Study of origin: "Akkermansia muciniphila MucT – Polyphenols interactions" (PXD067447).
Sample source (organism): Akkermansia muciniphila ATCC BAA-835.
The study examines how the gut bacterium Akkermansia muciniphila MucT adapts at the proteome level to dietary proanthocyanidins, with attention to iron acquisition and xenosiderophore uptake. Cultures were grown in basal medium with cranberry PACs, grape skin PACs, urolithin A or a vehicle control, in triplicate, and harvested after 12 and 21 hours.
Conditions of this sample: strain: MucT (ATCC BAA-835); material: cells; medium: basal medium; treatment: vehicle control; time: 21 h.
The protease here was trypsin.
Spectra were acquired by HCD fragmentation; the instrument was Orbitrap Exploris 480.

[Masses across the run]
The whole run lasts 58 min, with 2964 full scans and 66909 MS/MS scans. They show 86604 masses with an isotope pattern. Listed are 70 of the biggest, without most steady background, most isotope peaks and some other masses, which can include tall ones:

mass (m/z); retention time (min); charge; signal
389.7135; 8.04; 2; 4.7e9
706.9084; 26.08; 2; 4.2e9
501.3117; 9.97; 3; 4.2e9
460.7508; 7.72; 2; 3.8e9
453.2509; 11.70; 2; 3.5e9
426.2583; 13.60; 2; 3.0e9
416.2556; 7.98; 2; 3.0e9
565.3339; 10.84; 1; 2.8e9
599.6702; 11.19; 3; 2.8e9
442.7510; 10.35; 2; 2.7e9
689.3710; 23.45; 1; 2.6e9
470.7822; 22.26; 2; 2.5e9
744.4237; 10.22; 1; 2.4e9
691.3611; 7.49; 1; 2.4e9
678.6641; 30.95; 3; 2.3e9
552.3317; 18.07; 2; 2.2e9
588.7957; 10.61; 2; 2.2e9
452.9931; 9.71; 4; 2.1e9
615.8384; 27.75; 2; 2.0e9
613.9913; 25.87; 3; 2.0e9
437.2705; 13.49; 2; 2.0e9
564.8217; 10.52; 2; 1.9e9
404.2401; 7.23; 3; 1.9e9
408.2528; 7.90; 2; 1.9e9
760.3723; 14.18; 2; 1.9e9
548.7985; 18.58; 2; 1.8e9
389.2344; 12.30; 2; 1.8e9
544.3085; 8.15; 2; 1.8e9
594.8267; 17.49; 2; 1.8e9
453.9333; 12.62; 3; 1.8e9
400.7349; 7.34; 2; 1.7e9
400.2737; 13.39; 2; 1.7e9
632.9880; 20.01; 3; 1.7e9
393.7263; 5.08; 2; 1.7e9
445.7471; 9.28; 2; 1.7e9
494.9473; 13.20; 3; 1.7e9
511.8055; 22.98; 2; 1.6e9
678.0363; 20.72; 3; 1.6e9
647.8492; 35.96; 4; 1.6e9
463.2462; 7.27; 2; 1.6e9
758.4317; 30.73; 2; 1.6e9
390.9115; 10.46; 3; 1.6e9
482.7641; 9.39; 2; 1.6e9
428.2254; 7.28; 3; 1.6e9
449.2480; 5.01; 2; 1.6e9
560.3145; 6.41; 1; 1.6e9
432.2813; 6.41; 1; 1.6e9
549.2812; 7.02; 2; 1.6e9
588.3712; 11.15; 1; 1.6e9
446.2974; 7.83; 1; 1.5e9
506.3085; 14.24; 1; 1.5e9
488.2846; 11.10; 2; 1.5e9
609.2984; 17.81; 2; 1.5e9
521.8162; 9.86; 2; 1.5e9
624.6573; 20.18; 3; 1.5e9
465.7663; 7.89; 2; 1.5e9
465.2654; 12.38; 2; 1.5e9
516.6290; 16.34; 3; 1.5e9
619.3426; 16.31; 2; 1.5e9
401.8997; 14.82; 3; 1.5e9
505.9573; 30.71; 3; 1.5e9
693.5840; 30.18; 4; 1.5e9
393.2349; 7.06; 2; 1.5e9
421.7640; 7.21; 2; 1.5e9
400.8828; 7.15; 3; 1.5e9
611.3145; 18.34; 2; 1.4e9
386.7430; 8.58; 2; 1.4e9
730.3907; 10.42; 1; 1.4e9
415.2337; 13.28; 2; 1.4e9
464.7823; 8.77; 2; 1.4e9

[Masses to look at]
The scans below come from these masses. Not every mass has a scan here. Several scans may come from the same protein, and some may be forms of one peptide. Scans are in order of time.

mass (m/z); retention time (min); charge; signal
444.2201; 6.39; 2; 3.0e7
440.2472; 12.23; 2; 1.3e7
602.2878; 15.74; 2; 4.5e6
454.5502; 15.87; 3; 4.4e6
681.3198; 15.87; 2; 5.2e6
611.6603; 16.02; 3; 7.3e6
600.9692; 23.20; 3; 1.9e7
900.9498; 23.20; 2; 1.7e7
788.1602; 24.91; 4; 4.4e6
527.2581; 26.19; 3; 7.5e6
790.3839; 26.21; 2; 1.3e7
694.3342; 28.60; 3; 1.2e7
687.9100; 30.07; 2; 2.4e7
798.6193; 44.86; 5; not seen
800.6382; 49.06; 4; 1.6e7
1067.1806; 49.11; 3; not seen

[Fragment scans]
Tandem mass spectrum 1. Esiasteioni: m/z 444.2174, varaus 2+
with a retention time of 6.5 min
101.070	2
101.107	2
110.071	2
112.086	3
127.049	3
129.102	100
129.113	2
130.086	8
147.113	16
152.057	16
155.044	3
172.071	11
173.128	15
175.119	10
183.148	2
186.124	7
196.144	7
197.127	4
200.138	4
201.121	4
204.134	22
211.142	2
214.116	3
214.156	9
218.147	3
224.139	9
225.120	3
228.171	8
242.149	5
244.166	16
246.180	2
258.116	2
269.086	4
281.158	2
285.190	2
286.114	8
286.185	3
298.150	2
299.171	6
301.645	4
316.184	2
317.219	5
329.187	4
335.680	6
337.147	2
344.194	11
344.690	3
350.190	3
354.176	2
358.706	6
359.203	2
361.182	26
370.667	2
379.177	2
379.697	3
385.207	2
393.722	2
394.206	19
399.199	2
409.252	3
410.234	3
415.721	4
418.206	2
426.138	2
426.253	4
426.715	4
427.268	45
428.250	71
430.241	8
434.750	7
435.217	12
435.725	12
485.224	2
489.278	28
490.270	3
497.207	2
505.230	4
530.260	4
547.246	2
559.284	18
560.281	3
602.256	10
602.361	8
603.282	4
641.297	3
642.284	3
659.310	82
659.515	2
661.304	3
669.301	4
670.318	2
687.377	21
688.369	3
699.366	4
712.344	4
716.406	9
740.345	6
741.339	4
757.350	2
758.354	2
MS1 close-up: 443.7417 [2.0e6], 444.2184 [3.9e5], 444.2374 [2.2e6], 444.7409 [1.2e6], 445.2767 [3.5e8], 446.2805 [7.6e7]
Annotation: none made
Likeliest peptide: no confident match
Part of the spectrum fits: GNNLKGER, 2+, precursor 444.24. Ions: 172.07 = b(2), 175.12 = y(1), 286.11 = b(3), 361.18 = y(3), 399.20 = b(4), 489.28 = y(4), 602.36 = y(5), 716.41 = y(6)

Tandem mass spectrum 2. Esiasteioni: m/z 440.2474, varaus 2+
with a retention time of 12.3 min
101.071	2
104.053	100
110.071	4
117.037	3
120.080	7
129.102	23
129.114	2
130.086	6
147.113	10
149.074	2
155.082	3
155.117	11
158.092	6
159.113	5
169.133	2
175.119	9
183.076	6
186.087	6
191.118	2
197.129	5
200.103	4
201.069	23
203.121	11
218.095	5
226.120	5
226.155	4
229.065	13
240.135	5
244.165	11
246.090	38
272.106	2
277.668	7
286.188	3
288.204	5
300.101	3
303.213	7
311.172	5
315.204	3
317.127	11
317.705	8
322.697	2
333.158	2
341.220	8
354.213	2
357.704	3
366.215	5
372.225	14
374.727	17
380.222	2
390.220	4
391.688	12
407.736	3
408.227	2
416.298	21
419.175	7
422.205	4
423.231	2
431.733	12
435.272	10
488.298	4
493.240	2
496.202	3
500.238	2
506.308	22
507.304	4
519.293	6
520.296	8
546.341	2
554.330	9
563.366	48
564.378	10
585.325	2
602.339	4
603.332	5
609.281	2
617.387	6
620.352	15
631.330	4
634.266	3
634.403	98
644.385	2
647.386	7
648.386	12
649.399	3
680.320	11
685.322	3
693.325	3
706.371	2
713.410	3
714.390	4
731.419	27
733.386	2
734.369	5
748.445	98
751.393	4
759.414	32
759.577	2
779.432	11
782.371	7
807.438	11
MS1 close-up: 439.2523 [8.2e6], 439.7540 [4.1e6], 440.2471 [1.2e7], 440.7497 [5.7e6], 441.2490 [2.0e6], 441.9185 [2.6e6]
Annotation: 104.05 = imm M, 120.08 = imm F, 129.10 = y(1)-H2O, 129.11 = imm R, 130.09 = y(1)-NH3, 147.11 = y(1), 158.09 = internal-NA-CO, 186.09 = internal-NA, 218.10 = a(2), 229.07 = b(2)-NH3, 246.09 = b(2), 286.19 = y(2)-NH3, 300.10 = b(3)-NH3, 303.21 = y(2), 317.13 = b(3), 317.71 = y(5)^2, 333.16 = internal-NAF, 366.22 = y(6)-NH3^2, 374.73 = y(6)^2, 416.30 = y(3), 431.73 = precursor-NH3^2, 488.30 = internal-AFIR, 546.34 = y(4)-NH3, 563.37 = y(4), 634.40 = y(5), 731.42 = y(6)-NH3, 733.39 = b(6), 748.45 = y(6)
Likeliest peptide: MNAFIRK
Estimated confidence: 0.99
Probable co-eluting peptide: VMKFPQK, 2+, precursor 439.25. Ions: 372.23 = y(3), 519.29 = y(4), 603.33 = b(5), 647.39 = y(5)

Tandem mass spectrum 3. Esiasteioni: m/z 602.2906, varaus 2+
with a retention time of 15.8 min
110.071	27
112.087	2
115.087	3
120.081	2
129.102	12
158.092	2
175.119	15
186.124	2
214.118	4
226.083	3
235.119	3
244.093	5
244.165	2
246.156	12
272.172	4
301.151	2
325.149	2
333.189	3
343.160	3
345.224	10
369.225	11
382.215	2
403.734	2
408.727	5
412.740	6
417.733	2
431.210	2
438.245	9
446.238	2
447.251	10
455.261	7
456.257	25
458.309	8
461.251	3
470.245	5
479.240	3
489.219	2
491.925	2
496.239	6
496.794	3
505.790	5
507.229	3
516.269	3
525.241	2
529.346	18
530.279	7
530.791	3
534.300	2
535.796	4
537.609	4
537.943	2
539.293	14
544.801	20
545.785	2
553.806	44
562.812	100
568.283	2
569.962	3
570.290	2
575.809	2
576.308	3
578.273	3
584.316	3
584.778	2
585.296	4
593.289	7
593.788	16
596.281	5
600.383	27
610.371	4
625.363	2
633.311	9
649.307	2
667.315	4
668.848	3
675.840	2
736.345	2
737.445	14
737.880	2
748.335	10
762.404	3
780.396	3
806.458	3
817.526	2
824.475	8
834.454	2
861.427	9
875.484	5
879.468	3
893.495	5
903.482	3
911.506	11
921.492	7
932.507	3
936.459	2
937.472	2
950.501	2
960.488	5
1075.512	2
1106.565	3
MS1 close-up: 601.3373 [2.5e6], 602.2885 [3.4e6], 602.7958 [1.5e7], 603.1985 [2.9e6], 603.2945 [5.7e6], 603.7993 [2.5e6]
Annotation: 110.07 = imm H, 112.09 = imm R-NH3, 158.09 = y(1)-NH3, 175.12 = y(1), 226.08 = b(2)-H2O, 244.09 = b(2), 325.15 = b(3)-H2O, 333.19 = y(3), 343.16 = b(3), 431.21 = y(7)^2, 470.25 = y(4), 593.29 = precursor-H2O^2, 633.31 = y(5), 748.34 = y(6), 861.43 = y(7), 960.49 = y(8), 1075.51 = y(9)
Likeliest peptide: QDVLDYHASR
Estimated confidence: 0.98

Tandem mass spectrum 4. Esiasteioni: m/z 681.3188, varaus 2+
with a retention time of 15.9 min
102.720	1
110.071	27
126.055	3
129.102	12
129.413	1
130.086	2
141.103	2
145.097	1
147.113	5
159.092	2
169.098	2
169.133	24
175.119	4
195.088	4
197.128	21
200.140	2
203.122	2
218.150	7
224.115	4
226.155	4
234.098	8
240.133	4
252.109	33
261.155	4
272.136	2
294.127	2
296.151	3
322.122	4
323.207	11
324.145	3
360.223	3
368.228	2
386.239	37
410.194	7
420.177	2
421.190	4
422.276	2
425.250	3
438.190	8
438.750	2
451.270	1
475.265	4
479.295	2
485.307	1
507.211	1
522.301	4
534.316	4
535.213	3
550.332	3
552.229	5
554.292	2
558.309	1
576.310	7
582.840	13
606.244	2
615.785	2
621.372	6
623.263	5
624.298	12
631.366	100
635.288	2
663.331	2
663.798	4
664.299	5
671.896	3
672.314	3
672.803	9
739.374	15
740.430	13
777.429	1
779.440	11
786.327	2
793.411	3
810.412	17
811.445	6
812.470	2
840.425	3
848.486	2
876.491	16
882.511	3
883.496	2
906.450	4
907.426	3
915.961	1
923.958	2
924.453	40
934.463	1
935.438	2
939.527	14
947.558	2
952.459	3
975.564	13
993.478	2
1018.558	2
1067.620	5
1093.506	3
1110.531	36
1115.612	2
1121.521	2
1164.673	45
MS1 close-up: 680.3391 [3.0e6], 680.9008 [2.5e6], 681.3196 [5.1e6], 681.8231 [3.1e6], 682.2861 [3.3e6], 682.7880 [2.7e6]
Annotation: 110.07 = imm H, 159.09 = imm W, 175.12 = y(1), 224.12 = a(3), 234.10 = b(3)-H2O, 252.11 = b(3), 272.14 = y(2)-NH3, 410.19 = a(4), 420.18 = b(4)-H2O, 438.19 = b(4), 475.27 = y(4), 552.23 = b(5), 576.31 = y(5), 606.24 = b(6)-NH3, 615.79 = y(10)-NH3^2, 623.26 = b(6), 624.30 = y(10)^2, 672.31 = precursor-H2O^2, 672.80 = precursor-NH3^2, 739.37 = y(6), 786.33 = b(7), 810.41 = y(7), 906.45 = y(8)-H2O, 907.43 = y(8)-NH3, 924.45 = y(8), 1093.51 = y(9)-NH3, 1110.53 = y(9)
Likeliest peptide: GGHWNAYTSVNR
Estimated confidence: 0.99

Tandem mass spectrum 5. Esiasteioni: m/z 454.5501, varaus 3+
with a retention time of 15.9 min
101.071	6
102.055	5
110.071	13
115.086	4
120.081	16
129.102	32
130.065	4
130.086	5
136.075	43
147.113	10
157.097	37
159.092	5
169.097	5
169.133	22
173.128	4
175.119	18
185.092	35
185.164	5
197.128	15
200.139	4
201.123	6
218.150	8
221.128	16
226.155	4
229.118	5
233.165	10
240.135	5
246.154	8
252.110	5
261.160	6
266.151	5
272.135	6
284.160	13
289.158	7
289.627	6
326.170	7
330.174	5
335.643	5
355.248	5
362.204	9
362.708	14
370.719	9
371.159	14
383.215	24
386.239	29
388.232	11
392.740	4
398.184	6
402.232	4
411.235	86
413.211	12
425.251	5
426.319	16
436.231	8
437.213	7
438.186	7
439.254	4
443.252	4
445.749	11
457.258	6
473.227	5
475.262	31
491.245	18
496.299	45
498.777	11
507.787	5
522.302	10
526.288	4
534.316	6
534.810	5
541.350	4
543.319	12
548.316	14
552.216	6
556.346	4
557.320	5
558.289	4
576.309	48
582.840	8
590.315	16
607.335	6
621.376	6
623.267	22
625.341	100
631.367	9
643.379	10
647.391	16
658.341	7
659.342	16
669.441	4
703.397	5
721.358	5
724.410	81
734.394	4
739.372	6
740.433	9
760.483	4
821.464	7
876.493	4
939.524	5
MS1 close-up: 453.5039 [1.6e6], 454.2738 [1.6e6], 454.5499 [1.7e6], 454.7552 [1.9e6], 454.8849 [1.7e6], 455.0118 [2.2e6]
Same neutral mass as scan 4, in a different charge state and at about the same time. Recurring here: scan 4's b(3), b(4), b(6), y(1), y(4), y(5) and y(6).
Annotation: 110.07 = imm H, 136.08 = imm Y, 159.09 = imm W, 175.12 = y(1), 252.11 = b(3), 272.14 = y(2)-NH3, 289.16 = y(2), 388.23 = y(3), 438.19 = b(4), 475.26 = y(4), 576.31 = y(5), 623.27 = b(6), 721.36 = y(6)-H2O, 739.37 = y(6)
Likeliest peptide: GGHWNAYTSVNR
Estimated confidence: 0.99
Probable co-eluting peptide: RVVVSKDETVIVEGSAK, 4+, precursor 454.76. Ions: 147.11 = y(1), 218.15 = y(2), 362.20 = y(4), 491.25 = y(5), 590.32 = y(6), 669.44 = b(6), 703.40 = y(7)

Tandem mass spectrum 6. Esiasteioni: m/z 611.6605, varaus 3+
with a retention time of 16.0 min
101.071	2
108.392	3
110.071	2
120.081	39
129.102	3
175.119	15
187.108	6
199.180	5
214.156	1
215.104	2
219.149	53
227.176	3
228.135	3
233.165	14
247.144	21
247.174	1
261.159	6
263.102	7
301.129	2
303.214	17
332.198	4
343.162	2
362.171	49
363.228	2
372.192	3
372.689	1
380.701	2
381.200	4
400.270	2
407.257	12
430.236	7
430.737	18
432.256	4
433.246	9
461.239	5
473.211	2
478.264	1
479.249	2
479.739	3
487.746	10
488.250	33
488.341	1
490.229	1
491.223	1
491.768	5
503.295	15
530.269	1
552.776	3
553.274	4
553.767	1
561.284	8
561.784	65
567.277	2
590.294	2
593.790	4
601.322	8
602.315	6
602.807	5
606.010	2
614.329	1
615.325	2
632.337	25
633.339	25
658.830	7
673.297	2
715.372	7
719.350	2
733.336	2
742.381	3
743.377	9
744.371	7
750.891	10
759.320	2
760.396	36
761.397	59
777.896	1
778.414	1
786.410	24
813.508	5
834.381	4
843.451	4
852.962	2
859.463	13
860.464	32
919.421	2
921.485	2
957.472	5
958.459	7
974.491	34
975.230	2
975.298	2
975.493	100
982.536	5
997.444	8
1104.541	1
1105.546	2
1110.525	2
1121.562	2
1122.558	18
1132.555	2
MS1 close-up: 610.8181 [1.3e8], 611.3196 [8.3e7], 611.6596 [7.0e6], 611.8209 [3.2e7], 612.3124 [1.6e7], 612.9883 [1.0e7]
Annotation: none made
Likeliest peptide: no peptide assigned

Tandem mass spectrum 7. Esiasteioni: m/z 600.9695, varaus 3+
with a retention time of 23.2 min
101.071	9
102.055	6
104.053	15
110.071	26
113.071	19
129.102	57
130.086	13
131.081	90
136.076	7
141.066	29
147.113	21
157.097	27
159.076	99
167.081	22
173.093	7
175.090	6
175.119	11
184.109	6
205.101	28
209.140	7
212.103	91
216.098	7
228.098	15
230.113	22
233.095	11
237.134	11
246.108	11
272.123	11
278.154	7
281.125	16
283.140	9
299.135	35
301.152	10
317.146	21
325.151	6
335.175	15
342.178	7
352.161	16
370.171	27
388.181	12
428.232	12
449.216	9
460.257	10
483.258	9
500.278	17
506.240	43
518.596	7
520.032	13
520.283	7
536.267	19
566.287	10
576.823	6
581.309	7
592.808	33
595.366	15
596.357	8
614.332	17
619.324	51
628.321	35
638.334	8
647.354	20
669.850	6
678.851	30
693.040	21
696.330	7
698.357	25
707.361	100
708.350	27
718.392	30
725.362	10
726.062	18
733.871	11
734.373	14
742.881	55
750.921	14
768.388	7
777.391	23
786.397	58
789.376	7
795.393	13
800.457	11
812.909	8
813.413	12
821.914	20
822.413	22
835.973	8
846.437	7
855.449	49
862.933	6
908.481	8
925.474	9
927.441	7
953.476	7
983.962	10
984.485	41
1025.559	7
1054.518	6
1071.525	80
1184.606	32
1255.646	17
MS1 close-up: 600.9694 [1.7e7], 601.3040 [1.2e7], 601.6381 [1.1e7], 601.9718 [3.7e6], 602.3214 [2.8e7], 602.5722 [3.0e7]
Annotation: 102.06 = imm E, 104.05 = imm M, 110.07 = imm H, 129.10 = y(1)-H2O, 130.09 = y(1)-NH3, 131.08 = a(2), 141.07 = b(2)-H2O, 147.11 = y(1), 159.08 = b(2), 173.09 = internal-TA, 209.14 = internal-HV-CO, 212.10 = b(3)-H2O, 216.10 = internal-SAG, 228.10 = internal-SAS-H2O, 230.11 = b(3), 237.13 = internal-HV, 246.11 = internal-SAS, 278.15 = y(2), 299.14 = b(4)-H2O, 301.15 = internal-AGTA, 317.15 = b(4), 335.18 = y(3), 342.18 = internal-LGNG, 370.17 = b(5)-H2O, 388.18 = b(5), 428.23 = y(8)^2, 449.22 = y(4), 506.24 = y(5), 536.27 = y(10)^2, 592.81 = y(11)^2, 619.32 = y(6), 628.32 = y(12)^2, 669.85 = y(13)-H2O^2, 678.85 = y(13)^2, 698.36 = y(14)-H2O^2, 707.36 = y(14)^2, 718.39 = y(7), 733.87 = b(16)^2, 734.37 = y(15)-NH3^2, 742.88 = y(15)^2, 777.39 = y(16)-H2O^2, 786.40 = y(16)^2, 812.91 = y(17)-H2O^2, 813.41 = y(17)-H2O^2 iso1, 821.91 = y(17)^2, 822.41 = y(17)^2 iso1, 855.45 = y(8), 984.49 = y(9), 1071.53 = y(10), 1184.61 = y(11), 1255.65 = y(12)
Likeliest peptide: ASASAGTALSEHVLGNGMK
Estimated confidence: 0.99

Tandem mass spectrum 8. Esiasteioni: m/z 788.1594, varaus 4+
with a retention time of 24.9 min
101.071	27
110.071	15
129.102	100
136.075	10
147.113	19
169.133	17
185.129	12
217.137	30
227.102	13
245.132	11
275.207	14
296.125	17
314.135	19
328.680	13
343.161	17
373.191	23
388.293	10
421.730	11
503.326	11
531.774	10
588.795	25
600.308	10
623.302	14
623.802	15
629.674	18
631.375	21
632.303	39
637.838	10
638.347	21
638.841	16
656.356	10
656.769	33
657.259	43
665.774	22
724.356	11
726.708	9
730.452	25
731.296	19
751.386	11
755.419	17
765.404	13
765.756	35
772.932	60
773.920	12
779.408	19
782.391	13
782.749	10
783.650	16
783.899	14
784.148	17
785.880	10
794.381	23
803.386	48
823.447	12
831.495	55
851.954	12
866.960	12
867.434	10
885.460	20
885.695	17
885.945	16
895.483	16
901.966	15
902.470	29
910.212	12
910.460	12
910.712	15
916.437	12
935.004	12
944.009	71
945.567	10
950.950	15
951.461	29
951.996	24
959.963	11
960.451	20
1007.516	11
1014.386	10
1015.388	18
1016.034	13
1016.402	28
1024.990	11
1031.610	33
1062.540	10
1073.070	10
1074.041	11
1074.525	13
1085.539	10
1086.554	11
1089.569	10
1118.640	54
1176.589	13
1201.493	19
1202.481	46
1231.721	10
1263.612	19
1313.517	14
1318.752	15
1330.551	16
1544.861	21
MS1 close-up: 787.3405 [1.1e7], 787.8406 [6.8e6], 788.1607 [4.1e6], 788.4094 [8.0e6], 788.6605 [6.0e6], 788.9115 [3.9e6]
Annotation: 101.07 = imm Q, 110.07 = imm H, 129.10 = y(1)-H2O, 136.08 = imm Y, 147.11 = y(1), 227.10 = internal-PE, 275.21 = y(2), 296.13 = internal-PES-H2O, 314.14 = internal-PES, 328.68 = b(6)^2, 343.16 = internal-VQD, 388.29 = y(3), 421.73 = b(8)^2, 503.33 = y(4), 531.77 = b(10)^2, 588.80 = b(11)^2, 623.30 = b(12)-H2O^2, 623.80 = b(12)-NH3^2, 629.67 = y(18)^3, 631.38 = y(5), 632.30 = b(12)^2, 638.35 = b(6)-H2O, 656.36 = b(6), 724.36 = b(14)^2, 730.45 = y(6), 755.42 = b(7), 772.93 = y(14)^2, 783.65 = precursor-H2O^4, 783.90 = precursor-NH3^4, 784.15 = precursor-NH3^4 iso1, 794.38 = b(16)-H2O^2, 803.39 = b(16)^2, 823.45 = y(15)^2, 831.50 = y(7), 851.95 = y(16)^2, 895.48 = y(17)^2, 916.44 = b(18)^2, 935.00 = y(18)-H2O^2, 944.01 = y(18)^2, 950.95 = b(19)-H2O^2, 959.96 = b(19)^2, 1031.61 = y(9), 1062.54 = b(10), 1073.07 = y(21)^2, 1118.64 = y(10), 1176.59 = b(11), 1231.72 = y(11), 1263.61 = b(12), 1318.75 = y(12), 1544.86 = y(14)
Likeliest peptide: KVAYGHVSYGNSPSGTPESLSSLTVQDIKK
Estimated confidence: 0.99

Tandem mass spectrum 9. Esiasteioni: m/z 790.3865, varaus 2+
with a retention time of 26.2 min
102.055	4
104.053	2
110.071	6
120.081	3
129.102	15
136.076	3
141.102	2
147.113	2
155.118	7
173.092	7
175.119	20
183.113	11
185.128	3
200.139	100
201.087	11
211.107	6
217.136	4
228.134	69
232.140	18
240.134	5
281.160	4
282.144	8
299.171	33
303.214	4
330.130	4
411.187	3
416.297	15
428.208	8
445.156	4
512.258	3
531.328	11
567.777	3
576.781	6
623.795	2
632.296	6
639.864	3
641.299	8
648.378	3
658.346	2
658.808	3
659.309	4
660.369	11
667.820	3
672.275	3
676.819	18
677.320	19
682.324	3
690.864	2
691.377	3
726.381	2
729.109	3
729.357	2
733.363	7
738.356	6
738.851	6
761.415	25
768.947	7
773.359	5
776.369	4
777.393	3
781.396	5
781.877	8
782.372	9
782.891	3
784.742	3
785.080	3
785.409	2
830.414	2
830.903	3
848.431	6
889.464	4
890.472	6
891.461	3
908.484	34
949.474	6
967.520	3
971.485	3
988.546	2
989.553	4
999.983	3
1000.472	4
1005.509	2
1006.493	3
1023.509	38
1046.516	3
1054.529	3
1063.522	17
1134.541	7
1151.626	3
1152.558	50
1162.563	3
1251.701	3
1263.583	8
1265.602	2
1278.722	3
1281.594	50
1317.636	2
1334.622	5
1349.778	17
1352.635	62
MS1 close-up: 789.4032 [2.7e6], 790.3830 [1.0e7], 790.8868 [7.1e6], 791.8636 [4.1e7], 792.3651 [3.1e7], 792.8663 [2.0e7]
Annotation: 102.06 = imm E, 120.08 = imm F, 173.09 = internal-AE-CO, 175.12 = y(1), 185.13 = internal-LA, 200.14 = a(2), 201.09 = internal-AE, 211.11 = b(2)-NH3, 228.13 = b(2), 281.16 = b(3)-H2O, 282.14 = b(3)-NH3, 299.17 = b(3), 303.21 = y(2), 330.13 = internal-AEE, 411.19 = b(4)-NH3, 416.30 = y(3), 445.16 = internal-AEED, 512.26 = y(8)^2, 531.33 = y(4), 567.78 = y(9)-H2O^2, 576.78 = y(9)^2, 632.30 = y(10)-H2O^2, 641.30 = y(10)^2, 660.37 = y(5), 667.82 = y(11)-H2O^2, 676.82 = y(11)^2, 677.32 = y(11)^2 iso1, 733.36 = y(12)^2, 761.42 = y(6), 781.88 = precursor-NH3^2, 782.37 = precursor-NH3^2 iso1, 890.47 = y(7)-H2O, 891.46 = y(7)-NH3, 908.48 = y(7), 1005.51 = y(8)-H2O, 1023.51 = y(8), 1134.54 = y(9)-H2O, 1152.56 = y(9), 1263.58 = y(10)-H2O, 1281.59 = y(10), 1334.62 = y(11)-H2O, 1352.64 = y(11)
Likeliest peptide: NLAEEDFTEDLKR
Estimated confidence: 0.99

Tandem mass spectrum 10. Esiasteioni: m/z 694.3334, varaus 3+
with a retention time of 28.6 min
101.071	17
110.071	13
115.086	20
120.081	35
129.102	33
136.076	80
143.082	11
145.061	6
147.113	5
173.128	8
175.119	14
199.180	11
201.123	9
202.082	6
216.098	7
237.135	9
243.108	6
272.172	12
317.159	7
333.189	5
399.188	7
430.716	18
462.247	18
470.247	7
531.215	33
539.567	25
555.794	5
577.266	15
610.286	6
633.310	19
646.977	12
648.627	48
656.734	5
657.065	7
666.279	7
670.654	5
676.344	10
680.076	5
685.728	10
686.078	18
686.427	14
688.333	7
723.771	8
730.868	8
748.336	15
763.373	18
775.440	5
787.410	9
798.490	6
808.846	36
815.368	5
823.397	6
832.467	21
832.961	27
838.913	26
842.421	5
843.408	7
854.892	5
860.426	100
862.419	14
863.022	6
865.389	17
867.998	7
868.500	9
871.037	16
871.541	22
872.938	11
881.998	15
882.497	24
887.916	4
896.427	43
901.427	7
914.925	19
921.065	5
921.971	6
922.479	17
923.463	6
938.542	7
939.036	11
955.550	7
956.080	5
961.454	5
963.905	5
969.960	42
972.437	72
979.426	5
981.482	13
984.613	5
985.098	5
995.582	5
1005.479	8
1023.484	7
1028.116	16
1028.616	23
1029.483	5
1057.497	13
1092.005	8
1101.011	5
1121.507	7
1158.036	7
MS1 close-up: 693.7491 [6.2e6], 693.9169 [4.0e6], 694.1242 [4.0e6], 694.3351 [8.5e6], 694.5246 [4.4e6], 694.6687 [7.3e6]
Against scan 3, the neutral mass is about 877.41 Da heavier. Recurring here: scan 3's y(1), y(3), y(4), y(5) and y(6). Moved by the same mass: that scan's b(2) to 1121.51 (b(10) here).
Annotation: 101.07 = imm Q, 110.07 = imm H, 115.09 = a(2), 120.08 = imm F, 136.08 = imm Y, 143.08 = b(2), 175.12 = y(1), 317.16 = y(5)^2, 333.19 = y(3), 470.25 = y(4), 633.31 = y(5), 646.98 = y(16)^3, 670.65 = y(17)^3, 688.33 = precursor-H2O^3, 730.87 = y(12)^2, 748.34 = y(6), 787.41 = y(13)^2, 838.91 = y(14)^2, 843.41 = y(7)-H2O, 887.92 = y(15)-NH3^2, 896.43 = y(15)^2, 901.43 = b(16)-H2O^2, 961.45 = y(16)-NH3^2, 969.96 = y(16)^2, 1005.48 = y(17)^2, 1057.50 = y(9)-H2O, 1121.51 = b(10)
Likeliest peptide: AAFDCLTRQDVLDYHASR
Estimated confidence: 0.99
Probable co-eluting peptide: DMSRPTHYERNNDIVDLGSNQYPSVDWTR, 5+, precursor 693.92. Ions: 462.25 = y(3), 676.34 = y(5), 763.37 = y(6), 860.43 = y(7), 1023.48 = y(8)

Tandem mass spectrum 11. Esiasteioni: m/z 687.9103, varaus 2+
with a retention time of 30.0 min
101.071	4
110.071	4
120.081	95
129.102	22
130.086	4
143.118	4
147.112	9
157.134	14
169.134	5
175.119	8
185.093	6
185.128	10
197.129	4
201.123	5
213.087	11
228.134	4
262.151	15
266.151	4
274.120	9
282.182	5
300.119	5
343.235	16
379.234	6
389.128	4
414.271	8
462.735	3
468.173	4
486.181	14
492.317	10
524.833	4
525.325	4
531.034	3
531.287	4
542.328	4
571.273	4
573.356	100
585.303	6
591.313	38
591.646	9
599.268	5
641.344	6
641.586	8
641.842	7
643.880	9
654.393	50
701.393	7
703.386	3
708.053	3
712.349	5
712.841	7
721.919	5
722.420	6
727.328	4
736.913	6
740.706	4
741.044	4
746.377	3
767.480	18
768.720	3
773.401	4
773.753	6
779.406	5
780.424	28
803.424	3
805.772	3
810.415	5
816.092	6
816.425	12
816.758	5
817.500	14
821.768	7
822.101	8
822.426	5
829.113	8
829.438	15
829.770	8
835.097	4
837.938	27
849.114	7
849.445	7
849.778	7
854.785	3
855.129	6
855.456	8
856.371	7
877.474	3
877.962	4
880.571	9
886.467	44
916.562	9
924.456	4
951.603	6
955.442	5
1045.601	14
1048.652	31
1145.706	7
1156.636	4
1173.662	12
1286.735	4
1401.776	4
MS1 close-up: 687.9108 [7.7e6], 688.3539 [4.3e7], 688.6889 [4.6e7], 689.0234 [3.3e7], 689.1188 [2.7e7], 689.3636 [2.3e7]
Annotation: 101.07 = a(2), 175.12 = y(1), 266.15 = internal-PPA, 282.18 = internal-PAL, 379.23 = internal-PPAL, 492.32 = internal-PPALI, 524.83 = y(10)^2, 573.36 = y(11)^2, 643.88 = y(13)-NH3^2, 654.39 = y(6), 767.48 = y(7), 880.57 = y(8), 951.60 = y(9), 1048.65 = y(10), 1145.71 = y(11), 1286.74 = y(13)-NH3
Likeliest peptide: AGTPPALIPTPALR
Estimated confidence: 0.99
Probable co-eluting peptide: GSFPDSADLQEVKFQAPVK, 3+, precursor 688.35. Ions: 147.11 = y(1), 343.24 = y(3), 414.27 = y(4), 542.33 = y(5), 817.50 = y(7), 916.56 = y(8), 1045.60 = y(9), 1173.66 = y(10), 1401.78 = y(12)

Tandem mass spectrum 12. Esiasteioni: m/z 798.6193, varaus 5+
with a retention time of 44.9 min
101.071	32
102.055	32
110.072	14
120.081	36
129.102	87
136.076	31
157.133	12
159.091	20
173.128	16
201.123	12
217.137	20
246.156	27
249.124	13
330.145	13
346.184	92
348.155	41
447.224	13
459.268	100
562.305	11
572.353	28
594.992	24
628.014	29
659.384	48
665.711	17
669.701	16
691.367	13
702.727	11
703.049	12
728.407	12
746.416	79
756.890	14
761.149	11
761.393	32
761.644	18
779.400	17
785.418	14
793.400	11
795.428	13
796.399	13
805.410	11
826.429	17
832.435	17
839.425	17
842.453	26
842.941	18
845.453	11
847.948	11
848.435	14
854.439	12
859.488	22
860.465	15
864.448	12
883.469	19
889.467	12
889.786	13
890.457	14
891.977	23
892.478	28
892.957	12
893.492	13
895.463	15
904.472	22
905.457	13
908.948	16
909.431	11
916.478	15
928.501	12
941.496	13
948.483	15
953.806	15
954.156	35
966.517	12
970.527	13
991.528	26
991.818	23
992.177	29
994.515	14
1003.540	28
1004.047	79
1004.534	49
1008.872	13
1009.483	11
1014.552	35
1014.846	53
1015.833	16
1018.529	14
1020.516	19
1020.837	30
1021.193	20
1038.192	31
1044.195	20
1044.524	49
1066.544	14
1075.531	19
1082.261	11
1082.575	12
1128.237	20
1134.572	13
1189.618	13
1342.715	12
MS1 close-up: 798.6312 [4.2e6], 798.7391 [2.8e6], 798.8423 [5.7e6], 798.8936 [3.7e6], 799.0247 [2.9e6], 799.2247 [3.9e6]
Annotation: 102.06 = a(1), 110.07 = imm H, 120.08 = imm F, 136.08 = imm Y, 159.09 = imm W, 249.12 = a(2), 330.15 = b(3)-H2O, 346.18 = y(4), 348.16 = b(3), 447.22 = b(4), 459.27 = y(5), 572.35 = y(6), 659.38 = y(7), 728.41 = y(8)-H2O, 746.42 = y(8), 793.40 = b(20)^3, 859.49 = y(9), 953.81 = b(25)^3, 991.53 = b(26)^3, 1018.53 = b(9)-NH3, 1020.52 = b(27)^3, 1044.20 = b(28)^3, 1044.52 = b(28)^3 iso1, 1189.62 = b(20)^2
Likeliest peptide: EFAVPYSKLHLAWRLPC[Propionamide]SAHPDTPALSALSSILGGGR
Estimated confidence: 0.30

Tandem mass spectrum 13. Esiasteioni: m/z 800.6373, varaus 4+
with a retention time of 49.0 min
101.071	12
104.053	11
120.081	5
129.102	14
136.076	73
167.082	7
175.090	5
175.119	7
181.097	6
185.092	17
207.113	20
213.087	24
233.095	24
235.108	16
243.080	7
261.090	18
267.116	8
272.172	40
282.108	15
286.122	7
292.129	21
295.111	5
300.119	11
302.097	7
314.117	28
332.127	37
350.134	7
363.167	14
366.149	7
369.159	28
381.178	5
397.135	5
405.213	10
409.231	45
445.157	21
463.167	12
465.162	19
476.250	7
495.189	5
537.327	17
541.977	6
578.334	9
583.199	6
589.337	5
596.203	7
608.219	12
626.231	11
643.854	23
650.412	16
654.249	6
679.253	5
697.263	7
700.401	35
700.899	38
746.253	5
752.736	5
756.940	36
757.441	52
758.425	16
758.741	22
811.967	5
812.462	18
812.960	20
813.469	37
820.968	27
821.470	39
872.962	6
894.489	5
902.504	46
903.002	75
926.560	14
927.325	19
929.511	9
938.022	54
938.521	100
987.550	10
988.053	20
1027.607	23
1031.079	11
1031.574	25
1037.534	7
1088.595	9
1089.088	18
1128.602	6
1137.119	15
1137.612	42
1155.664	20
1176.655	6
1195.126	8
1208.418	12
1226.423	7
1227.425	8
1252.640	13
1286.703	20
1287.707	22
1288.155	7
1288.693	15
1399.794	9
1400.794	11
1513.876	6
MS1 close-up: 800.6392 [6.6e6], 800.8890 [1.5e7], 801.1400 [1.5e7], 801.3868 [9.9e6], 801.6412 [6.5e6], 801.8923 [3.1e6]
Annotation: 101.07 = imm Q, 104.05 = imm M, 136.08 = imm Y, 175.12 = y(1), 185.09 = internal-DP-CO, 207.11 = internal-YA-CO, 213.09 = internal-DP, 233.10 = a(2), 235.11 = internal-YA, 243.08 = b(2)-H2O, 261.09 = b(2), 267.12 = internal-MY-CO, 272.17 = y(2), 282.11 = internal-PDS-H2O, 292.13 = internal-YQ, 295.11 = internal-MY, 300.12 = internal-PDS, 302.10 = internal-ADD, 314.12 = b(3)-H2O, 332.13 = b(3), 350.13 = internal-YAD, 363.17 = internal-AYQ, 366.15 = internal-AMY, 405.21 = internal-YQL, 409.23 = y(3), 445.16 = b(4)-H2O, 463.17 = b(4), 465.16 = internal-YADD, 476.25 = internal-AYQL, 537.33 = y(4), 578.33 = y(9)^2, 608.22 = b(5)-H2O, 626.23 = b(5), 643.85 = y(10)^2, 650.41 = y(5), 679.25 = b(6)-H2O, 697.26 = b(6), 700.40 = y(11)^2, 700.90 = y(11)^2 iso1, 756.94 = y(12)^2, 757.44 = y(12)^2 iso1, 811.97 = y(13)-H2O^2, 812.46 = y(13)-NH3^2, 812.96 = y(13)-NH3^2 iso1, 813.47 = y(6), 820.97 = y(13)^2, 821.47 = y(13)^2 iso1, 902.50 = y(14)^2, 903.00 = y(14)^2 iso1, 926.56 = y(7), 927.33 = b(8), 929.51 = y(15)-NH3^2, 938.02 = y(15)^2, 938.52 = y(15)^2 iso1, 987.55 = y(16)^2, 988.05 = y(16)^2 iso1, 1027.61 = y(8), 1031.08 = y(17)^2, 1031.57 = y(17)^2 iso1, 1088.60 = y(18)^2, 1089.09 = y(18)^2 iso1, 1128.60 = y(19)-NH3^2, 1137.12 = y(19)^2, 1155.66 = y(9), 1208.42 = b(11)-H2O, 1226.42 = b(11), 1227.43 = b(11) iso1, 1286.70 = y(10), 1287.71 = y(10) iso1, 1399.79 = y(11), 1400.79 = y(11) iso1
Likeliest peptide: EMAMYADDPDSVAYQLLMQTLYLKHPR
Estimated confidence: 0.99

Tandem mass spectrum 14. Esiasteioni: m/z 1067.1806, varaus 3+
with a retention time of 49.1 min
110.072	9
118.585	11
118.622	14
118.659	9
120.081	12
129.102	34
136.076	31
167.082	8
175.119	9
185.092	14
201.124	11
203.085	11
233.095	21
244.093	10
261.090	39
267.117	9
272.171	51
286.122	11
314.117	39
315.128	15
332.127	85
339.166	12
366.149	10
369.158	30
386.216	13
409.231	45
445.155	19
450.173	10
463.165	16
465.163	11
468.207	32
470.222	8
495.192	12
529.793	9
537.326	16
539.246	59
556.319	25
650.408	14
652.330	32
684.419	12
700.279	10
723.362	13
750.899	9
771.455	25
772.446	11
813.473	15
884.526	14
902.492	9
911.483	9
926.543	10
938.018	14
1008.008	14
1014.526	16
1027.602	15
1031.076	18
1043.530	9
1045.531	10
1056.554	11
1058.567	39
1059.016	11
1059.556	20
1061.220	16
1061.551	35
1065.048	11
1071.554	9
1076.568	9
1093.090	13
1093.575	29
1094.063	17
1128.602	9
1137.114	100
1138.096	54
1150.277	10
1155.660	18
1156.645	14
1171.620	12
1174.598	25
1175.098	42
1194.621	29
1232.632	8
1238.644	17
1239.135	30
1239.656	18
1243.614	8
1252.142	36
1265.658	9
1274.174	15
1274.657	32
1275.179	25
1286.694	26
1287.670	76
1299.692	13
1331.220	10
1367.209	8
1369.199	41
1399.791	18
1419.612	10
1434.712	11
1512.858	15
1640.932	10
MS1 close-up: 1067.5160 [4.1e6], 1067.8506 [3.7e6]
The same neutral mass as scan 13, in a different charge state and at about the same time. The peaks in common include scan 13's y(8), y(9), y(10), y(11), y(14)^2, y(15)^2, y(17)^2 and y(19)^2.
Annotation: 110.07 = imm H, 136.08 = imm Y, 175.12 = y(1), 203.09 = internal-MA, 233.10 = a(2), 261.09 = b(2), 272.17 = y(2), 314.12 = b(3)-H2O, 332.13 = b(3), 366.15 = internal-AMY, 409.23 = y(3), 445.16 = b(4)-H2O, 463.17 = b(4), 465.16 = internal-YADD, 470.22 = internal-PDSVA, 537.33 = y(4), 650.41 = y(5), 813.47 = y(6), 902.49 = y(14)^2, 926.54 = y(7), 938.02 = y(15)^2, 1027.60 = y(8), 1031.08 = y(17)^2, 1128.60 = y(19)-NH3^2, 1137.11 = y(19)^2, 1155.66 = y(9), 1194.62 = y(20)^2, 1243.61 = y(21)-NH3^2, 1252.14 = y(21)^2, 1286.69 = y(10), 1287.67 = y(22)^2, 1369.20 = y(23)^2, 1399.79 = y(11), 1434.71 = y(24)^2, 1512.86 = y(12), 1640.93 = y(13)
Likeliest peptide: EMAMYADDPDSVAYQLLMQTLYLKHPR
Estimated confidence: 0.99

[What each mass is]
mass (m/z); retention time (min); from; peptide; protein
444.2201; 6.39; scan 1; unassigned; -
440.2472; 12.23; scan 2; MNAFIRK; Peptidase M16 domain protein (B2URQ1)
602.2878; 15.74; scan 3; QDVLDYHASR; Peptidase M16 domain protein (B2URQ1)
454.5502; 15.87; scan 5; GGHWNAYTSVNR; Peptidase M16 domain protein (B2URQ1)
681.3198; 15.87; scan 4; GGHWNAYTSVNR; Peptidase M16 domain protein (B2URQ1)
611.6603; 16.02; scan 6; unassigned; -
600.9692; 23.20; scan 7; ASASAGTALSEHVLGNGMK; Peptidase M16 domain protein (B2URQ1)
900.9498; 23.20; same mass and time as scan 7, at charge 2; ASASAGTALSEHVLGNGMK; Peptidase M16 domain protein (B2URQ1)
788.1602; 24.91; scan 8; KVAYGHVSYGNSPSGTPESLSSLTVQDIKK; Peptidase M16 domain protein (B2URQ1)
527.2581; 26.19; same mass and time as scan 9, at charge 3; NLAEEDFTEDLKR; Peptidase M16 domain protein (B2URQ1)
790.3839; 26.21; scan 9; NLAEEDFTEDLKR; Peptidase M16 domain protein (B2URQ1)
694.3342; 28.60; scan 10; AAFDCLTRQDVLDYHASR; Peptidase M16 domain protein (B2URQ1)
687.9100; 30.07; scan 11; AGTPPALIPTPALR; Peptidase M16 domain protein (B2URQ1)
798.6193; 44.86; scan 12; EFAVPYSKLHLAWRLPC[Propionamide]SAHPDTPALSALSSILGGGR (only a guess); Peptidase M16 domain protein (B2URQ1), if the peptide is right
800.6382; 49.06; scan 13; EMAMYADDPDSVAYQLLMQTLYLKHPR; Peptidase M16 domain protein (B2URQ1)
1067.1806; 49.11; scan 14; EMAMYADDPDSVAYQLLMQTLYLKHPR; Peptidase M16 domain protein (B2URQ1)

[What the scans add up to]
- Scans 2, 3, 4, 5, 7, 8, 9, 10, 11, 13 and 14: 9 peptides of Peptidase M16 domain protein (Amuc_1312, B2URQ1). These scans cover residues 78-89, 132-158, 167-184, 331-343, 425-443, 575-604, 641-654 and 815-821 of its 840 residues. Scan 12 may belong here too.